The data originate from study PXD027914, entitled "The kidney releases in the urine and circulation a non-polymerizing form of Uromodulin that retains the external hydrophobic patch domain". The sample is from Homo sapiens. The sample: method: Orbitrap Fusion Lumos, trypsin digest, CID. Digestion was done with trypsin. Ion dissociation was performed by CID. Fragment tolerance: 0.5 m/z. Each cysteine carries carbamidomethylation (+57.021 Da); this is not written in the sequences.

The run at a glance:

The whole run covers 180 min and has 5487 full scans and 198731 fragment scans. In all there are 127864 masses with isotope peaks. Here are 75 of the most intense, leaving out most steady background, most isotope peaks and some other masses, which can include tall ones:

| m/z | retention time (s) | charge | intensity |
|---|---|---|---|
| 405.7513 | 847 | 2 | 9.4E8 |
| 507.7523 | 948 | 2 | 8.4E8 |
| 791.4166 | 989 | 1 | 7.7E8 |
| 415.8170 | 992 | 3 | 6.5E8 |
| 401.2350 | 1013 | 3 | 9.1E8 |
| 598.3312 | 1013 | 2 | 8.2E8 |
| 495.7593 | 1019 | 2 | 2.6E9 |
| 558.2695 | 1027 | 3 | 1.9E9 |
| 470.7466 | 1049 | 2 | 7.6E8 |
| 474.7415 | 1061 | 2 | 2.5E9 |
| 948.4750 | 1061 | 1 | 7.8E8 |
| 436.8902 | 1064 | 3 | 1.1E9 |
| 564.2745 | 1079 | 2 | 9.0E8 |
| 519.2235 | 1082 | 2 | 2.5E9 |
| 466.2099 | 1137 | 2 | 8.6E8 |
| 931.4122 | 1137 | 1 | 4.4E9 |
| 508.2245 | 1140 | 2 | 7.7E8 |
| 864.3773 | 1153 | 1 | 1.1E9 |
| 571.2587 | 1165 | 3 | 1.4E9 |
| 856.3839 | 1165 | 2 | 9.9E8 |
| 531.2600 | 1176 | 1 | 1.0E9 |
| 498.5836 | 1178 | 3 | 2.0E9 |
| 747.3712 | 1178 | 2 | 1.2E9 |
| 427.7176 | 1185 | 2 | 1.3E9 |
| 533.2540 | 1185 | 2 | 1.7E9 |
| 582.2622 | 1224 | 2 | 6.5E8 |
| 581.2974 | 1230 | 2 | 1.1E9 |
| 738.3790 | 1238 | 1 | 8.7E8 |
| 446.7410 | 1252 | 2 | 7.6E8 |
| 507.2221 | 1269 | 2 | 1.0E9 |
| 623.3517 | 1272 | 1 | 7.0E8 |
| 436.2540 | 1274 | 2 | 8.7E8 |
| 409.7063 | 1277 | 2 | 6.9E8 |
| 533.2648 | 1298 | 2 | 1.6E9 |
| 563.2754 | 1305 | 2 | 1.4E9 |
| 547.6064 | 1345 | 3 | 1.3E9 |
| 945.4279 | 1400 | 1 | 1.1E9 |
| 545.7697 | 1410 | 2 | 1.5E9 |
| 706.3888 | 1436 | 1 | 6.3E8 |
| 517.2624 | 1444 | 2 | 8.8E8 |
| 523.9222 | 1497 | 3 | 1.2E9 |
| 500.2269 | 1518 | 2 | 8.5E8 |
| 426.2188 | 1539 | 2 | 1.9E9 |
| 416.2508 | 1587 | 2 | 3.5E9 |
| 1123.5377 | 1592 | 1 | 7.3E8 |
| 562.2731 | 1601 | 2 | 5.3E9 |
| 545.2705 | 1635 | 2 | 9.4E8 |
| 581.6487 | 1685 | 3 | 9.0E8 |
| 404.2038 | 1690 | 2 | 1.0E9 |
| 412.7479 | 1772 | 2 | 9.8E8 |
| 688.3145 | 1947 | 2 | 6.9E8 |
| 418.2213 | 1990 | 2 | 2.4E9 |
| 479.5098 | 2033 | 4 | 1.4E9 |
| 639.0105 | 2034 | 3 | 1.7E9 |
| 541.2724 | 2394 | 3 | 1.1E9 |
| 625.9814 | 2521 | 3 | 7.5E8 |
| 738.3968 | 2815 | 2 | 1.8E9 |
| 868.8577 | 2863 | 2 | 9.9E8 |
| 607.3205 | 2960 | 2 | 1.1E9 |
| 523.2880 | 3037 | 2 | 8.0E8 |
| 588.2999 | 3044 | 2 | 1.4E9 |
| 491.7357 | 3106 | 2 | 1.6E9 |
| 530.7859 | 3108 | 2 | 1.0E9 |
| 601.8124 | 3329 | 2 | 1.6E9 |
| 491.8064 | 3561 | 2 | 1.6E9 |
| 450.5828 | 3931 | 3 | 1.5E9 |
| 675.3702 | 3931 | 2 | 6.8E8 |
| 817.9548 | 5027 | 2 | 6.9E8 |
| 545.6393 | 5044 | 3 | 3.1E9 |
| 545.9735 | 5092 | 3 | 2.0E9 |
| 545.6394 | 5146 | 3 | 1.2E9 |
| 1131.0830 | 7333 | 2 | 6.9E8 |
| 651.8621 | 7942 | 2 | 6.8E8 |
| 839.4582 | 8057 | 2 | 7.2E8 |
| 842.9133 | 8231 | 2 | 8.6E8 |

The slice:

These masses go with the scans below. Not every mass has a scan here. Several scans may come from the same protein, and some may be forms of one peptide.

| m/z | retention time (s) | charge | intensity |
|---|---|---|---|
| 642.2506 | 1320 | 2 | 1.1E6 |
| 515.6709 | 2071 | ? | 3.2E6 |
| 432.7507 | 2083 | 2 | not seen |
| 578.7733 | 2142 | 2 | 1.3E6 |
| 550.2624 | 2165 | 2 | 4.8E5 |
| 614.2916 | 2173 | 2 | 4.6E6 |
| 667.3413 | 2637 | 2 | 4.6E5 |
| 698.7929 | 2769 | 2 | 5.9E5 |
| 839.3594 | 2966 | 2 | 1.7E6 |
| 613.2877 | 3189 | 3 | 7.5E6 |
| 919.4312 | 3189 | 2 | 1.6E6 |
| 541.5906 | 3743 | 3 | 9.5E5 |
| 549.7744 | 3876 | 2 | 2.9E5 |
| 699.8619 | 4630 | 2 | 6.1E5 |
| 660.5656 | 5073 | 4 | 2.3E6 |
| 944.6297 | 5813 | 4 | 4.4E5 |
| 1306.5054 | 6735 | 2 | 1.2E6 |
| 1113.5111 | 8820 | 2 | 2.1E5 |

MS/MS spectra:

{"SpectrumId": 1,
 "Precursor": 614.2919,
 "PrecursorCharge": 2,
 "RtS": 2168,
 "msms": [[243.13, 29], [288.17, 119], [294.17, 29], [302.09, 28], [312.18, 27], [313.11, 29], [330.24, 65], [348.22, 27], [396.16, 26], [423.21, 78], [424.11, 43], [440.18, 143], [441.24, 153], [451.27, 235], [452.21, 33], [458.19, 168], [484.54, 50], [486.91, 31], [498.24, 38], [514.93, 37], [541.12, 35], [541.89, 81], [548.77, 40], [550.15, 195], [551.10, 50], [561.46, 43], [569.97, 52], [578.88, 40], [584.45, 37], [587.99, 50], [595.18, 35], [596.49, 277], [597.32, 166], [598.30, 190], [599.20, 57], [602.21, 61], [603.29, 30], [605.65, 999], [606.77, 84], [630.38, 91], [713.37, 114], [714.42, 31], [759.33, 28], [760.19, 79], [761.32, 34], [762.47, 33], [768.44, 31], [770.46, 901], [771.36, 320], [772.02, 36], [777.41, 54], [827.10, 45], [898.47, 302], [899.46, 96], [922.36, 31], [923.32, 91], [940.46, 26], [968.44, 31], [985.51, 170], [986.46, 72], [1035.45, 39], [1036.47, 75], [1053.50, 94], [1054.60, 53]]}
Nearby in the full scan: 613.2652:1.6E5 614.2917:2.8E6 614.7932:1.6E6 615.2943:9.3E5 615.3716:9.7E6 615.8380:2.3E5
Proposed peptides:
1. AGNSQGDFYIR: 99%
From: EGF-containing fibulin-like extracellular matrix protein 2 (EFEMP2, O95967)
Fragment matches: 605.65: precursor-H2O^2, 770.46: y6, 771.36: y6+i, 898.47: y7, 451.27: y3, 550.15: y9^2, 598.30: y4, 985.51: y8, 458.19: b5, 441.24: b5-NH3, 440.18: b5-H2O, 288.17: y2, 713.37: y5, 899.46: y7+i, 1053.50: b10, 630.38: b7, 923.32: b9-NH3, 1036.47: b10-NH3, 986.46: y8+i, 330.24: b4, 599.20: y4+i, 777.41: b8, 1054.60: b10+i, 578.88: y10^2, 1035.45: b10-H2O, 498.24: b6-NH3, 452.21: y3+i, 714.42: y5+i, 922.36: b9-H2O, 968.44: y8-NH3, 313.11: b4-NH3, 243.13: b3, 302.09: a4, 759.33: b8-H2O, 312.18: b4-H2O, 940.46: b9

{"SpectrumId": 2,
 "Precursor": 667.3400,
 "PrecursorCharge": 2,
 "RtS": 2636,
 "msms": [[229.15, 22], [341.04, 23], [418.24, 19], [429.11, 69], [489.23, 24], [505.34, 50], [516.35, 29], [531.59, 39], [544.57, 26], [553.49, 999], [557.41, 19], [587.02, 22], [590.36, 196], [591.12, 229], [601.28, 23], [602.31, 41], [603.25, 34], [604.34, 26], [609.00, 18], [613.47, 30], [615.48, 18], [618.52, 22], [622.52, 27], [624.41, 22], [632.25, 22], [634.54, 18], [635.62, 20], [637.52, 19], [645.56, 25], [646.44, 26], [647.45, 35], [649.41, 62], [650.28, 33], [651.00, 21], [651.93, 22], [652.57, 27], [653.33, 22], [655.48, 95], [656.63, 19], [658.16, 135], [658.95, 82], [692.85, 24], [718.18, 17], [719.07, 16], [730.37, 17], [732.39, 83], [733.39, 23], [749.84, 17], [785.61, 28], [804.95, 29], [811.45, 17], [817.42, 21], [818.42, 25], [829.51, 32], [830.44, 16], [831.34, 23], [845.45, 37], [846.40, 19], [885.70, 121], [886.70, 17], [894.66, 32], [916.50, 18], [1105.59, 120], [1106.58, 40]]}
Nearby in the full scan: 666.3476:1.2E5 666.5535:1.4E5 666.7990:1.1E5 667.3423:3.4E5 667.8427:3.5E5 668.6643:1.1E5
Proposed peptides:
1. VEPYIQVSENR: 99%
From: EGF-containing fibulin-like extracellular matrix protein 2 (EFEMP2, O95967)
Fragment matches: 553.49: y9^2, 658.16: precursor-H2O^2, 1105.59: y9, 732.39: y6, 505.34: y4, 602.31: b5, 1106.58: y9+i, 845.45: y7, 829.51: b7, 489.23: b4, 733.39: y6+i, 229.15: b2, 846.40: y7+i, 418.24: y3, 916.50: b8, 811.45: b7-H2O, 730.37: b6, 830.44: b7+i

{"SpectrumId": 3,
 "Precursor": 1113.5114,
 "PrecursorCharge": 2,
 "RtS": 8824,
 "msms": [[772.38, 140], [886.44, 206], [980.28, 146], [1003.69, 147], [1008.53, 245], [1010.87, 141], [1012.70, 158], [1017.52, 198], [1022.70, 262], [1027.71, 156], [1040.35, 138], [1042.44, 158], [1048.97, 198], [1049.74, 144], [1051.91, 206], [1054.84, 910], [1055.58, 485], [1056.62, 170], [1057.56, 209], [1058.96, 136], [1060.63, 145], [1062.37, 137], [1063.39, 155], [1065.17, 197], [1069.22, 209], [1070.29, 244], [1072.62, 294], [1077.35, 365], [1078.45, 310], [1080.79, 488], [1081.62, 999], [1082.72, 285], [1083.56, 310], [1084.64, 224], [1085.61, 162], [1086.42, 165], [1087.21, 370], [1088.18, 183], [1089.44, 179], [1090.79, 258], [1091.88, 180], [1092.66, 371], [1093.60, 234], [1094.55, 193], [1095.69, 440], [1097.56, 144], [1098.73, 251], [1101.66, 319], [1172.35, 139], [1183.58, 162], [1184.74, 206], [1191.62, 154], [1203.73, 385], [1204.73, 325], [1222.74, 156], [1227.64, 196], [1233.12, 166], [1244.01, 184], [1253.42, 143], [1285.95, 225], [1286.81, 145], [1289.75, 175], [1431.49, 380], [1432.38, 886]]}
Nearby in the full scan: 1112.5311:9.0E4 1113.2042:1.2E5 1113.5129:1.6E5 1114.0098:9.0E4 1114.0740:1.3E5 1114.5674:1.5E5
Proposed peptides:
1. EYVLDLEM[Oxidation]VTMNSLM[Oxidation]SYR: 55%
2. anything else: 45%
From: EGF-containing fibulin-like extracellular matrix protein 2 (EFEMP2, O95967), if the peptide is right
Fragment matches: 886.44: y7, 1017.52: y8, 1191.62: b10-H2O, 772.38: y6

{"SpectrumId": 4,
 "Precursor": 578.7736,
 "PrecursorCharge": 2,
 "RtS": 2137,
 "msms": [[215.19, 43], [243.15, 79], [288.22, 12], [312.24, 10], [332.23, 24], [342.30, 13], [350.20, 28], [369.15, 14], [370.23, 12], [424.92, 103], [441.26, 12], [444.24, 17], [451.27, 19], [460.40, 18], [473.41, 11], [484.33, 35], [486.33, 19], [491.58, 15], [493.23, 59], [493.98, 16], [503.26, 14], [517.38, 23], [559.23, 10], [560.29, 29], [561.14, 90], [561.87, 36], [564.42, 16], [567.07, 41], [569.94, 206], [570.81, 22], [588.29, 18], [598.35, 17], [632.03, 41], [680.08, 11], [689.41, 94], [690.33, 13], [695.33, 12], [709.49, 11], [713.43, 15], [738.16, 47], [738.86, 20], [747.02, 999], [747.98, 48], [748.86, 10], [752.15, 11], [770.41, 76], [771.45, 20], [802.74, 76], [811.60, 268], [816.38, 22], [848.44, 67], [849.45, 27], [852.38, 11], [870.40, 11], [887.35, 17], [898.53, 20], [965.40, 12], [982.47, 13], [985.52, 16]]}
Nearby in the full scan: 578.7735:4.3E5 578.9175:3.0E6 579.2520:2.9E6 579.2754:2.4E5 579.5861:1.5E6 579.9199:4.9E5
Proposed peptides:
1. GNSQGDFYIR: 99%
From: EGF-containing fibulin-like extracellular matrix protein 2 (EFEMP2, O95967)
Fragment matches: 569.94: precursor-H2O^2, 689.41: b7-NH3, 770.41: y6, 493.23: y8^2, 771.45: y6+i, 690.33: b7-NH3+i

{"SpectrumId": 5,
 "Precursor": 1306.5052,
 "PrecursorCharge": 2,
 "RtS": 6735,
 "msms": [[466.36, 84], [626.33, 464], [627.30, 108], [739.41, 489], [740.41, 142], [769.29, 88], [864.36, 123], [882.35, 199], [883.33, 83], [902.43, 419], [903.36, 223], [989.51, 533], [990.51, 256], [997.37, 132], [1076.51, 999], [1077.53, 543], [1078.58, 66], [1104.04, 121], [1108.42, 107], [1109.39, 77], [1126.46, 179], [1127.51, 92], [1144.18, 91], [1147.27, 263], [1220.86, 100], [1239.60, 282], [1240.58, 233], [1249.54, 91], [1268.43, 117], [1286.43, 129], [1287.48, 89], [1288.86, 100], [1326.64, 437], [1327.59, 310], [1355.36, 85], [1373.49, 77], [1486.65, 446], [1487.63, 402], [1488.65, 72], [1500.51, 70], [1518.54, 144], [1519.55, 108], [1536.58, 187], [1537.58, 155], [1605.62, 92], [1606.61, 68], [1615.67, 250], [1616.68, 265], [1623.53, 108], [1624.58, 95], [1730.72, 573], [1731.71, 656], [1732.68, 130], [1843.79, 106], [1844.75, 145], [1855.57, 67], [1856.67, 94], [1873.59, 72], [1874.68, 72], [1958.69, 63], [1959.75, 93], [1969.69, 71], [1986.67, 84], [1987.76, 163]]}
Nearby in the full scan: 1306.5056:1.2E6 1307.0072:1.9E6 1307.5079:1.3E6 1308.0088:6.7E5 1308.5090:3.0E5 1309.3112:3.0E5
Proposed peptides:
1. DGFSCSDIDECSYSSYLCQYR: 99%
From: EGF-containing fibulin-like extracellular matrix protein 2 (EFEMP2, O95967)
Fragment matches: 1076.51: y8, 1731.71: y13+i, 1730.72: y13, 1077.53: y8+i, 989.51: y7, 739.41: y5, 626.33: y4, 1486.65: y11, 1326.64: y10, 902.43: y6, 1487.63: y11+i, 1327.59: y10+i, 1239.60: y9, 1616.68: y12+i, 1147.27: y18^2, 990.51: y7+i, 1615.67: y12, 1240.58: y9+i, 903.36: y6+i, 882.35: b8, 1536.58: b13, 1126.46: b10, 1537.58: b13+i, 1844.75: y14+i, 1518.54: b13-H2O, 740.41: y5+i, 997.37: b9, 1286.43: b11, 864.36: b8-H2O, 1268.43: b11-H2O, 1623.53: b14, 627.30: y4+i, 1519.55: b13-H2O+i, 1108.42: b10-H2O, 1843.79: y14, 1220.86: y19^2, 1624.58: b14+i, 1605.62: b14-H2O, 1127.51: b10+i, 1287.48: b11+i, 769.29: b7, 1986.67: b17, 466.36: y3, 883.33: b8+i, 1373.49: b12, 1874.68: b16+i, 1873.59: b16, 1969.69: b17-NH3, 1855.57: b16-H2O

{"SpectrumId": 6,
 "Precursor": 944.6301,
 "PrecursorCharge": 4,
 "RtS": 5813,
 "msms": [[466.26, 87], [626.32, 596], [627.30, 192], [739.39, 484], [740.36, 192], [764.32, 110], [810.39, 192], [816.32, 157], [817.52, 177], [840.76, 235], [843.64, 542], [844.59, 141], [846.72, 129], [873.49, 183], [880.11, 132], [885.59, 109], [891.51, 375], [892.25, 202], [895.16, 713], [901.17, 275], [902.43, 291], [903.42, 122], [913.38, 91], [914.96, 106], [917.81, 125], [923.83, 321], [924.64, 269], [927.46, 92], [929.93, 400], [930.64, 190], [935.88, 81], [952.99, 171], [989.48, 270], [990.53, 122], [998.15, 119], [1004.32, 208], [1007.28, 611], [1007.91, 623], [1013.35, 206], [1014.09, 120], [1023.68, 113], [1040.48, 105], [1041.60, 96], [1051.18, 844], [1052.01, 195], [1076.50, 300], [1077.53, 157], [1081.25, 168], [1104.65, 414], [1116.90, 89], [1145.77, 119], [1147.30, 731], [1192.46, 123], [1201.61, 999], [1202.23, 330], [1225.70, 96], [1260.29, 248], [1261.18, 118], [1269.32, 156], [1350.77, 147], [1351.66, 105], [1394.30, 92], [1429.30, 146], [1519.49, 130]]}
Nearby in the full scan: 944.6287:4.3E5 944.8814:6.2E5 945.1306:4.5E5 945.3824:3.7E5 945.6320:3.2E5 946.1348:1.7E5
Proposed peptides:
1. CHQ[Ammonia-loss]GYELHRDGFSCSDIDECSYSSYLCQYR: 30%
2. anything else: 70%
From: EGF-containing fibulin-like extracellular matrix protein 2 (EFEMP2, O95967), if the peptide is right
Fragment matches: 1051.18: b26^3, 1147.30: y18^2, 626.32: y4, 739.39: y5, 929.93: b23^3, 923.83: y22^3 or b23-H2O^3, 1076.50: y8, 902.43: y6, 989.48: y7, 1013.35: b25^3, 627.30: y4+i, 740.36: y5+i, 1081.25: b18^2, 1077.53: y8+i, 1269.32: b21^2, 1350.77: b22^2, 990.53: y7+i, 903.42: y6+i, 1145.77: b19^2, 1023.68: y16^2 or b17^2, 764.32: b19^3, 1225.70: b20^2, 1394.30: b23^2, 466.26: y3

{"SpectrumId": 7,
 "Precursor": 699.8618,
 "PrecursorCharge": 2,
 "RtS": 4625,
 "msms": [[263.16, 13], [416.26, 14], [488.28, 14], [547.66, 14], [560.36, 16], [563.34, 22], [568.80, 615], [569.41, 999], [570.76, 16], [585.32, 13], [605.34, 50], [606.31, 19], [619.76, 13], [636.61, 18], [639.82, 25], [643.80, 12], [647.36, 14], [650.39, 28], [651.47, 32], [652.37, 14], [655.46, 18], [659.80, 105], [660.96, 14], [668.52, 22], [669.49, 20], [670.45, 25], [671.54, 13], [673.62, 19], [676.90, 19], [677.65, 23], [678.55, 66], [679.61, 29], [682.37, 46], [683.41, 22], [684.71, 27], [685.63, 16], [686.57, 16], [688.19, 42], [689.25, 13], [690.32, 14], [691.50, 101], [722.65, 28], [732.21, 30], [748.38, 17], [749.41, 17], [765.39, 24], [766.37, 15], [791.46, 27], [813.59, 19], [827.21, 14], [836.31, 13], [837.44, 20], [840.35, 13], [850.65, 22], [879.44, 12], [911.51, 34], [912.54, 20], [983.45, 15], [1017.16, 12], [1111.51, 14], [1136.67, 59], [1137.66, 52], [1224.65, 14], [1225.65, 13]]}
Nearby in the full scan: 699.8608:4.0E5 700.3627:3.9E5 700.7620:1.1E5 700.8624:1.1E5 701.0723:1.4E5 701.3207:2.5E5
Proposed peptides:
1. VYPGAYNAFQIR: 99%
From: EGF-containing fibulin-like extracellular matrix protein 2 (EFEMP2, O95967)
Fragment matches: 568.80: y10^2, 1136.67: y10, 1137.66: y10+i, 911.51: y7, 651.47: b6, 650.39: y11^2, 765.39: b7, 563.34: y4, 912.54: y7+i, 766.37: b7+i, 652.37: b6+i

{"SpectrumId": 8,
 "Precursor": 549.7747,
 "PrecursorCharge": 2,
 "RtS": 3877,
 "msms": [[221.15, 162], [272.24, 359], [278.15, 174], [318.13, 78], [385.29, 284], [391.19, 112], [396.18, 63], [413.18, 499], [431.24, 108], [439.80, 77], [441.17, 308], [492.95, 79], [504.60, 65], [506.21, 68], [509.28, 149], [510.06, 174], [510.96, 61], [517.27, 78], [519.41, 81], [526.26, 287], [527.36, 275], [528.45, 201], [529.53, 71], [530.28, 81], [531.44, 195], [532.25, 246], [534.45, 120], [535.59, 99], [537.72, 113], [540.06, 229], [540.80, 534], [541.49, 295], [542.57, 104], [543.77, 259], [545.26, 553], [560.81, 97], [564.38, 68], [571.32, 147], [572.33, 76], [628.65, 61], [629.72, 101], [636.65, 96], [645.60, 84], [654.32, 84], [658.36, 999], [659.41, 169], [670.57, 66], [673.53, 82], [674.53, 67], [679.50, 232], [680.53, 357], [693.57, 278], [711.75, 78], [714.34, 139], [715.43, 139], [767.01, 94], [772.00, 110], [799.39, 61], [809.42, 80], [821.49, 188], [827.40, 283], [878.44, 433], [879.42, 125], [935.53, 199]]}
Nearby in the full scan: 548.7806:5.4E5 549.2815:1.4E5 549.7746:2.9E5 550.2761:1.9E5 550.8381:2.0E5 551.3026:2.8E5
Proposed peptides:
1. YGGYLCLPR: 99%
From: EGF-containing fibulin-like extracellular matrix protein 2 (EFEMP2, O95967)
Fragment matches: 658.36: y5, 545.26: y4, 540.80: precursor-H2O^2, 878.44: y7, 272.24: y2, 441.17: b4, 526.26: a5, 385.29: y3, 827.40: b7, 935.53: y8, 821.49: y6, 278.15: b3, 659.41: y5+i, 221.15: b2, 714.34: b6, 879.42: y7+i, 809.42: b7-H2O, 439.80: y7^2, 799.39: a7

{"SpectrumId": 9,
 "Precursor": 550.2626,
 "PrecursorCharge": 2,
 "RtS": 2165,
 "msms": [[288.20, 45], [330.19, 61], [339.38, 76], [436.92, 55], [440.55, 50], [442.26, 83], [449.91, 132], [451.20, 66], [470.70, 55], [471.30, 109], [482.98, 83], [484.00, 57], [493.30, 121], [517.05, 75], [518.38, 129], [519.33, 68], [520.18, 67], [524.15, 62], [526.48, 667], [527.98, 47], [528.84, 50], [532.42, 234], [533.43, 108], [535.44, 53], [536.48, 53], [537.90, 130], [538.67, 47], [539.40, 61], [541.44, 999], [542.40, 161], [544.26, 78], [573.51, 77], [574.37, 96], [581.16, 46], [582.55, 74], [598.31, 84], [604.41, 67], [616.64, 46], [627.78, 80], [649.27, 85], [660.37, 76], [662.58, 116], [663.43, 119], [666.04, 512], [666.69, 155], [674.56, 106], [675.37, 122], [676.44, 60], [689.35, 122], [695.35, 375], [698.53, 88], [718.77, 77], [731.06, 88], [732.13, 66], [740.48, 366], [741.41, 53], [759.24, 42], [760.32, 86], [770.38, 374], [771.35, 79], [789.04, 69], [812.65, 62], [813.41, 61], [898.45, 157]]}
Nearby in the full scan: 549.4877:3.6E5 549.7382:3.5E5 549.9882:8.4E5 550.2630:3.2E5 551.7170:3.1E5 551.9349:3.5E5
Against scan 1, this peptide measures about 128.06 Da lighter. The peaks in common include that scan's y2, y3, y4, y6 and y7. Shifted by that mass: that scan's b5 to 330.19 (b3 here), b8 to 649.27 (b6 here).
Proposed peptides:
1. NSQGDFYIR: 98%
From: EGF-containing fibulin-like extracellular matrix protein 2 (EFEMP2, O95967)
Fragment matches: 541.44: precursor-H2O^2, 770.38: y6, 898.45: y7, 449.91: y7^2, 493.30: y8^2, 649.27: b6, 598.31: y4, 771.35: y6+i, 451.20: y3, 330.19: b3, 288.20: y2

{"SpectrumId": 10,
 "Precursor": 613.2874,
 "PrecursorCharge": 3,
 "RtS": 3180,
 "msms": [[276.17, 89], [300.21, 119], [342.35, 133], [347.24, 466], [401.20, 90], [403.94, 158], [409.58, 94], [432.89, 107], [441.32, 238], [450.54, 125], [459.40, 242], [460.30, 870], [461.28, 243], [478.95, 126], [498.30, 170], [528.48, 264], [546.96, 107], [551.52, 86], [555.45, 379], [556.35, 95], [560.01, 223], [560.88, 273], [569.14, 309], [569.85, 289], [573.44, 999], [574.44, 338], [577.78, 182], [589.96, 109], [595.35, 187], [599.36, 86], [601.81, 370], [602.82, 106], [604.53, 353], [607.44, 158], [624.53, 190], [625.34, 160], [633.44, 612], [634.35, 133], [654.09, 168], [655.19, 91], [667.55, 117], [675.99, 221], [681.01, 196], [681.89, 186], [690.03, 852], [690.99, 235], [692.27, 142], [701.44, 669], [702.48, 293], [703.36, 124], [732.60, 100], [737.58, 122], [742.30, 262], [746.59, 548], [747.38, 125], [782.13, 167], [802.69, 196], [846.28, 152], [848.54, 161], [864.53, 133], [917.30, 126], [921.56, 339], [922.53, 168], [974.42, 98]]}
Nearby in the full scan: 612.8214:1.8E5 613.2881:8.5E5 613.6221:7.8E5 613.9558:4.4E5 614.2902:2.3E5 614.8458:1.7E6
Proposed peptides:
1. FSCHCPQGYQLLATR: 99%
From: EGF-containing fibulin-like extracellular matrix protein 2 (EFEMP2, O95967)
Fragment matches: 573.44: y5, 460.30: y4, 690.03: b11^2, 701.44: y6, 633.44: b10^2, 746.59: b12^2, 347.24: y3, 921.56: y8, 574.44: y5+i, 569.14: b9^2, 702.48: y6+i, 459.40: b7^2, 802.69: y13^2, 922.53: y8+i, 654.09: y11^2, 782.13: b13^2, 607.44: precursor-H2O^3, 692.27: b5, 864.53: y7, 917.30: b7, 432.89: y7^2, 974.42: b8, 276.17: y2

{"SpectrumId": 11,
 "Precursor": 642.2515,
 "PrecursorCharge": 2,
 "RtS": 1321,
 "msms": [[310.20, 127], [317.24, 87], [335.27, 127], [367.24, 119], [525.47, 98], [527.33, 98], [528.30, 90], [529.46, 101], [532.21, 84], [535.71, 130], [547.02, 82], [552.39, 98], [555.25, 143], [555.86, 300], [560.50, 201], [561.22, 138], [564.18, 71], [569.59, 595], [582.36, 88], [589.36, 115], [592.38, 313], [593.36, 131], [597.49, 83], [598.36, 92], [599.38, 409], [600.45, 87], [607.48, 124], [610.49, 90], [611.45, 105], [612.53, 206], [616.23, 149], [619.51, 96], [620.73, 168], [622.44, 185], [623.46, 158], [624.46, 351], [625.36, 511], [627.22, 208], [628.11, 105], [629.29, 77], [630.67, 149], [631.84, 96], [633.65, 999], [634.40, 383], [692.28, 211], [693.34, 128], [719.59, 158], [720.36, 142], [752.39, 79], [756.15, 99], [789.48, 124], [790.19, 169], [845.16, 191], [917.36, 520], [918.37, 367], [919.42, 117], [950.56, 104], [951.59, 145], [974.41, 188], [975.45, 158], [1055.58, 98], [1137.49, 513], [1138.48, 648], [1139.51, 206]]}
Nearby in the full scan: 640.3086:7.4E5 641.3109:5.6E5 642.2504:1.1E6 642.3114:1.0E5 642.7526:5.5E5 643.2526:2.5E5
Compared with scan 10, this peptide measures about 554.35 Da lighter. Shared peaks include that scan's b5, b7 and b8. Shifted by that mass, divided by the ion's charge: that scan's y7 to 310.20 (y2 here), y8 to 367.24 (y3 here), y13^2 to 525.47 (y8^2 here).
Proposed peptides:
1. FSCHCPQGYQ: 99%
From: EGF-containing fibulin-like extracellular matrix protein 2 (EFEMP2, O95967)
Fragment matches: 633.65: precursor-H2O^2, 917.36: b7, 1137.49: b9, 918.37: b7+i, 592.38: y5, 692.28: b5, 974.41: b8, 593.36: y5+i, 310.20: y2, 367.24: y3, 525.47: y8^2, 532.21: b4, 752.39: y6

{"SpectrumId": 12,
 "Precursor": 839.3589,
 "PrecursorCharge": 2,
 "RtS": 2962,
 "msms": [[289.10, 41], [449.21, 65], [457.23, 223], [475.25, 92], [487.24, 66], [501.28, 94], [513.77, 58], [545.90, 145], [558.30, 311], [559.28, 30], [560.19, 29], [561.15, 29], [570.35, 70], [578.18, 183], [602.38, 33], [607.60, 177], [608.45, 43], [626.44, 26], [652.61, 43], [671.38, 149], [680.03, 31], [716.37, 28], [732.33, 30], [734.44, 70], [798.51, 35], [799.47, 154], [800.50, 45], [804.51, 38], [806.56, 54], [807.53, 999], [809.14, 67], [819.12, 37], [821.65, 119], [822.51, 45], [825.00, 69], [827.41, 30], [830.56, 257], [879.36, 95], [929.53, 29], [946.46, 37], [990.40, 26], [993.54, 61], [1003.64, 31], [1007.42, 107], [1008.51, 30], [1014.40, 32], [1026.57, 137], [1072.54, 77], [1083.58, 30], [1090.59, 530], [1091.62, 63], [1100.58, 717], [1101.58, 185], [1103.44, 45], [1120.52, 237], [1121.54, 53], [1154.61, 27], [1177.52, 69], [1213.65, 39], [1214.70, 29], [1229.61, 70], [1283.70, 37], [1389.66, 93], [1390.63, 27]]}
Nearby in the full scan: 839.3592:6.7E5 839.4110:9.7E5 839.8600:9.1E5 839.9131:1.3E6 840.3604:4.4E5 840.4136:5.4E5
Proposed peptides:
1. CQCEPGFQLGPNN[Deamidated]R: 55%
2. CQCEPGFQLGPN[Deamidated]NR: 45%
Too few site-determining ions to place the modification firmly.
From: EGF-containing fibulin-like extracellular matrix protein 2 (EFEMP2, O95967)
Fragment matches under the best match: 1100.58: y10, 558.30: y5, 830.56: precursor-H2O^2, 1120.52: b9, 1101.58: y10+i, 578.18: b4, 799.47: y7, 671.38: y6, 1007.42: b8, 879.36: b7, 501.28: y4, 1389.66: y12, 1229.61: y11, 1177.52: b10, 449.21: b3, 1121.54: b9+i, 1103.44: b9-NH3, 800.50: y7+i, 289.10: b2, 946.46: y8, 1003.64: y9, 732.33: b6, 1008.51: b8+i, 559.28: y5+i, 1083.58: y10-NH3, 929.53: y8-NH3, 1390.63: y12+i, 990.40: b8-NH3

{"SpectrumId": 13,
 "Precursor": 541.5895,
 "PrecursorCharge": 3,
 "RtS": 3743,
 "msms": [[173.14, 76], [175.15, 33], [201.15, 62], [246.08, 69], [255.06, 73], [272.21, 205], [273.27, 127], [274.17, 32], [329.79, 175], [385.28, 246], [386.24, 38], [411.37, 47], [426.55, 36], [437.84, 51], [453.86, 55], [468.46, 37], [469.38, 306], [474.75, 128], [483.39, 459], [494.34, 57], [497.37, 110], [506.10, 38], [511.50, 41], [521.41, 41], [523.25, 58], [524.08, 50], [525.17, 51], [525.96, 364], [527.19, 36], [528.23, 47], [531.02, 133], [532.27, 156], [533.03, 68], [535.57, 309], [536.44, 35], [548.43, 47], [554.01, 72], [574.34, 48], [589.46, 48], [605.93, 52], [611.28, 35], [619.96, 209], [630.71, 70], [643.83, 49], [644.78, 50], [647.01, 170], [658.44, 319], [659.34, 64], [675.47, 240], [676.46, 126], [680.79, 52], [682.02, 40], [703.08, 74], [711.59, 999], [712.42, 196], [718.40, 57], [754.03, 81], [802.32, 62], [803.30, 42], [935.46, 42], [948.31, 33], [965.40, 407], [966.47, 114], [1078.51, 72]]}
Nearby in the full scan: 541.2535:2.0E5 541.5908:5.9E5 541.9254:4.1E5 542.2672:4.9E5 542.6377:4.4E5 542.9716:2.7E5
Relative to scan 8, the neutral mass is about 524.21 Da heavier. Recurring here: that scan's y2, y3, y5 and y8. Shifted by that mass: that scan's b3 to 802.32 (b7 here), b4 to 965.40 (b8 here).
Proposed peptides:
1. CINHYGGYLCLPR: 99%
From: EGF-containing fibulin-like extracellular matrix protein 2 (EFEMP2, O95967)
Fragment matches: 483.39: b8^2, 965.40: b8, 658.44: y5, 535.57: precursor-H2O^3, 385.28: y3, 675.47: y11^2, 619.96: b10^2, 272.21: y2, 329.79: y5^2, 531.02: b9-H2O^2, 966.47: b8+i, 497.37: a4, 1078.51: b9, 246.08: a2, 659.34: y5+i, 802.32: b7, 525.17: b4, 411.37: y6^2, 935.46: y8, 803.30: b7+i, 386.24: y3+i, 468.46: y8^2, 175.15: y1

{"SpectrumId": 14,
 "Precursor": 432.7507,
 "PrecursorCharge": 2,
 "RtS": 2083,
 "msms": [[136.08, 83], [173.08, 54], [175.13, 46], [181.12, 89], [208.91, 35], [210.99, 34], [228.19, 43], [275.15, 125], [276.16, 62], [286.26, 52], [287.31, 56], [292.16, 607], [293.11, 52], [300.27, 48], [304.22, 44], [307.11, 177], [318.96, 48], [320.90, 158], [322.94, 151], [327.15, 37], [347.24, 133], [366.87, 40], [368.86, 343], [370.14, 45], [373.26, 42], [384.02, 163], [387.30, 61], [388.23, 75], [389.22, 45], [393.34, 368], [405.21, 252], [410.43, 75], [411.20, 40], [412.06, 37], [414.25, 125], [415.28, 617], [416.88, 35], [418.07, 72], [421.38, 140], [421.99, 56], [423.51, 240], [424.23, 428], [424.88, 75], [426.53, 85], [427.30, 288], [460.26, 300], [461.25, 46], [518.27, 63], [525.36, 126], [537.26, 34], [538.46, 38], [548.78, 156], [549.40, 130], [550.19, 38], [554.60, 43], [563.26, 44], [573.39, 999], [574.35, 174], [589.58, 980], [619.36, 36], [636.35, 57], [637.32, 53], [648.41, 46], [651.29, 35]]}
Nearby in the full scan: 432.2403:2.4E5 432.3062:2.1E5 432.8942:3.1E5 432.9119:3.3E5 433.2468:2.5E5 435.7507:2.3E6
Compared with scan 10, the neutral mass is about 973.35 Da lighter. Shared peaks include scan 10's y2, y3, y4 and y5.
Proposed peptides:
1. YQLLATR: 98%
From: EGF-containing fibulin-like extracellular matrix protein 2 (EFEMP2, O95967)
Fragment matches: 573.39: y5, 292.16: b2, 424.23: precursor-H2O^2, 460.26: y4, 405.21: b3, 574.35: y5+i, 347.24: y3, 275.15: b2-NH3, 388.23: b3-NH3, 518.27: b4, 276.16: y2, 387.30: b3-H2O, 175.13: y1, 461.25: y4+i

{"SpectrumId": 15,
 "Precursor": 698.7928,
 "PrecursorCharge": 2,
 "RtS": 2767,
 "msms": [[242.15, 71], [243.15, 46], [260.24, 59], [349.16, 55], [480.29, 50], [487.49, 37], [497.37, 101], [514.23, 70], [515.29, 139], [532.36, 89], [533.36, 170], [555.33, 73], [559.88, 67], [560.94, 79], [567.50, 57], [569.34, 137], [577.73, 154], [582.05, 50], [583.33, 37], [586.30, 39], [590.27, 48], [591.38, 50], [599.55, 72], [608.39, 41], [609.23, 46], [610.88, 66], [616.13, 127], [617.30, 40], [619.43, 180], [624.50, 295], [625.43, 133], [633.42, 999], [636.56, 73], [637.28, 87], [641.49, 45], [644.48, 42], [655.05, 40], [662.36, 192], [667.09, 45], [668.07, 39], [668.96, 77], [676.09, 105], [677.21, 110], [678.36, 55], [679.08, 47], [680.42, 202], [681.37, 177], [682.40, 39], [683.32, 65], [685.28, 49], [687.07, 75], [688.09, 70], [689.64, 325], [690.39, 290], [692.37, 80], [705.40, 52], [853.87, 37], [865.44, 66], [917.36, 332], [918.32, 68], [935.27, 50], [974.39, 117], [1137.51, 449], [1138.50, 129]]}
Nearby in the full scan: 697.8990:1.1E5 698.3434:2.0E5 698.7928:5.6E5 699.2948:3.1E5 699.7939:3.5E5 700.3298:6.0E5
Against scan 11, the neutral mass is about 113.08 Da heavier. Recurring here: that scan's b4, b5, b7, b8 and b9. Moved by the same mass: that scan's y3 to 480.29 (y4 here), y5 to 705.40 (y6 here), y6 to 865.44 (y7 here).
Proposed peptides:
1. FSCHCPQGYQL: 99%
From: EGF-containing fibulin-like extracellular matrix protein 2 (EFEMP2, O95967)
Fragment matches: 633.42: b10^2, 1137.51: b9, 917.36: b7, 689.64: precursor-H2O^2, 515.29: b4-NH3, 569.34: b9^2, 1138.50: b9+i, 974.39: b8, 532.36: b4, 692.37: b5, 242.15: y2-H2O, 514.23: b4-H2O, 918.32: b7+i, 865.44: y7, 260.24: y2, 705.40: y6, 480.29: y4, 591.38: y5-NH3, 608.39: y5

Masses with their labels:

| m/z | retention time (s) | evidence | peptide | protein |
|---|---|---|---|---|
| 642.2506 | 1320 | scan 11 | FSCHCPQGYQ | EFEMP2 |
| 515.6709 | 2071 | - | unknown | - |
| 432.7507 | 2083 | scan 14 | YQLLATR | EFEMP2 |
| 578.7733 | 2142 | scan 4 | GNSQGDFYIR | EFEMP2 |
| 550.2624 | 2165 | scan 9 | NSQGDFYIR | EFEMP2 |
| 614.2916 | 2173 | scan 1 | AGNSQGDFYIR | EFEMP2 |
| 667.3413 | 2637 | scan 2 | VEPYIQVSENR | EFEMP2 |
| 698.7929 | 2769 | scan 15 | FSCHCPQGYQL | EFEMP2 |
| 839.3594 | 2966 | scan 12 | CQCEPGFQLGPNN[Deamidated]R (site uncertain) | EFEMP2 |
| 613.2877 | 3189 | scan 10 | FSCHCPQGYQLLATR | EFEMP2 |
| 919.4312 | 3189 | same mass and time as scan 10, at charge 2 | FSCHCPQGYQLLATR | EFEMP2 |
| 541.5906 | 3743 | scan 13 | CINHYGGYLCLPR | EFEMP2 |
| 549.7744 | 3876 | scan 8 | YGGYLCLPR | EFEMP2 |
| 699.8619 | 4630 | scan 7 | VYPGAYNAFQIR | EFEMP2 |
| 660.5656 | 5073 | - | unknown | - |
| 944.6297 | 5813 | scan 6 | CHQ[Ammonia-loss]GYELHRDGFSCSDIDECSYSSYLCQYR (only a guess) | EFEMP2, if the peptide is right |
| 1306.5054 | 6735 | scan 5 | DGFSCSDIDECSYSSYLCQYR | EFEMP2 |
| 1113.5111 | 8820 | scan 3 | EYVLDLEM[Oxidation]VTMNSLM[Oxidation]SYR (uncertain) | EFEMP2, if the peptide is right |

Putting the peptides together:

- Scans 1, 2, 4, 5, 7, 8, 9, 10, 11, 12, 13, 14 and 15: 13 peptides of EGF-containing fibulin-like extracellular matrix protein 2 (EFEMP2, O95967). These scans cover residues 71-83, 186-199, 237-257, 265-279, 316-326 and 368-390 of its 443 residues. Scans 3 and 6 may belong here too.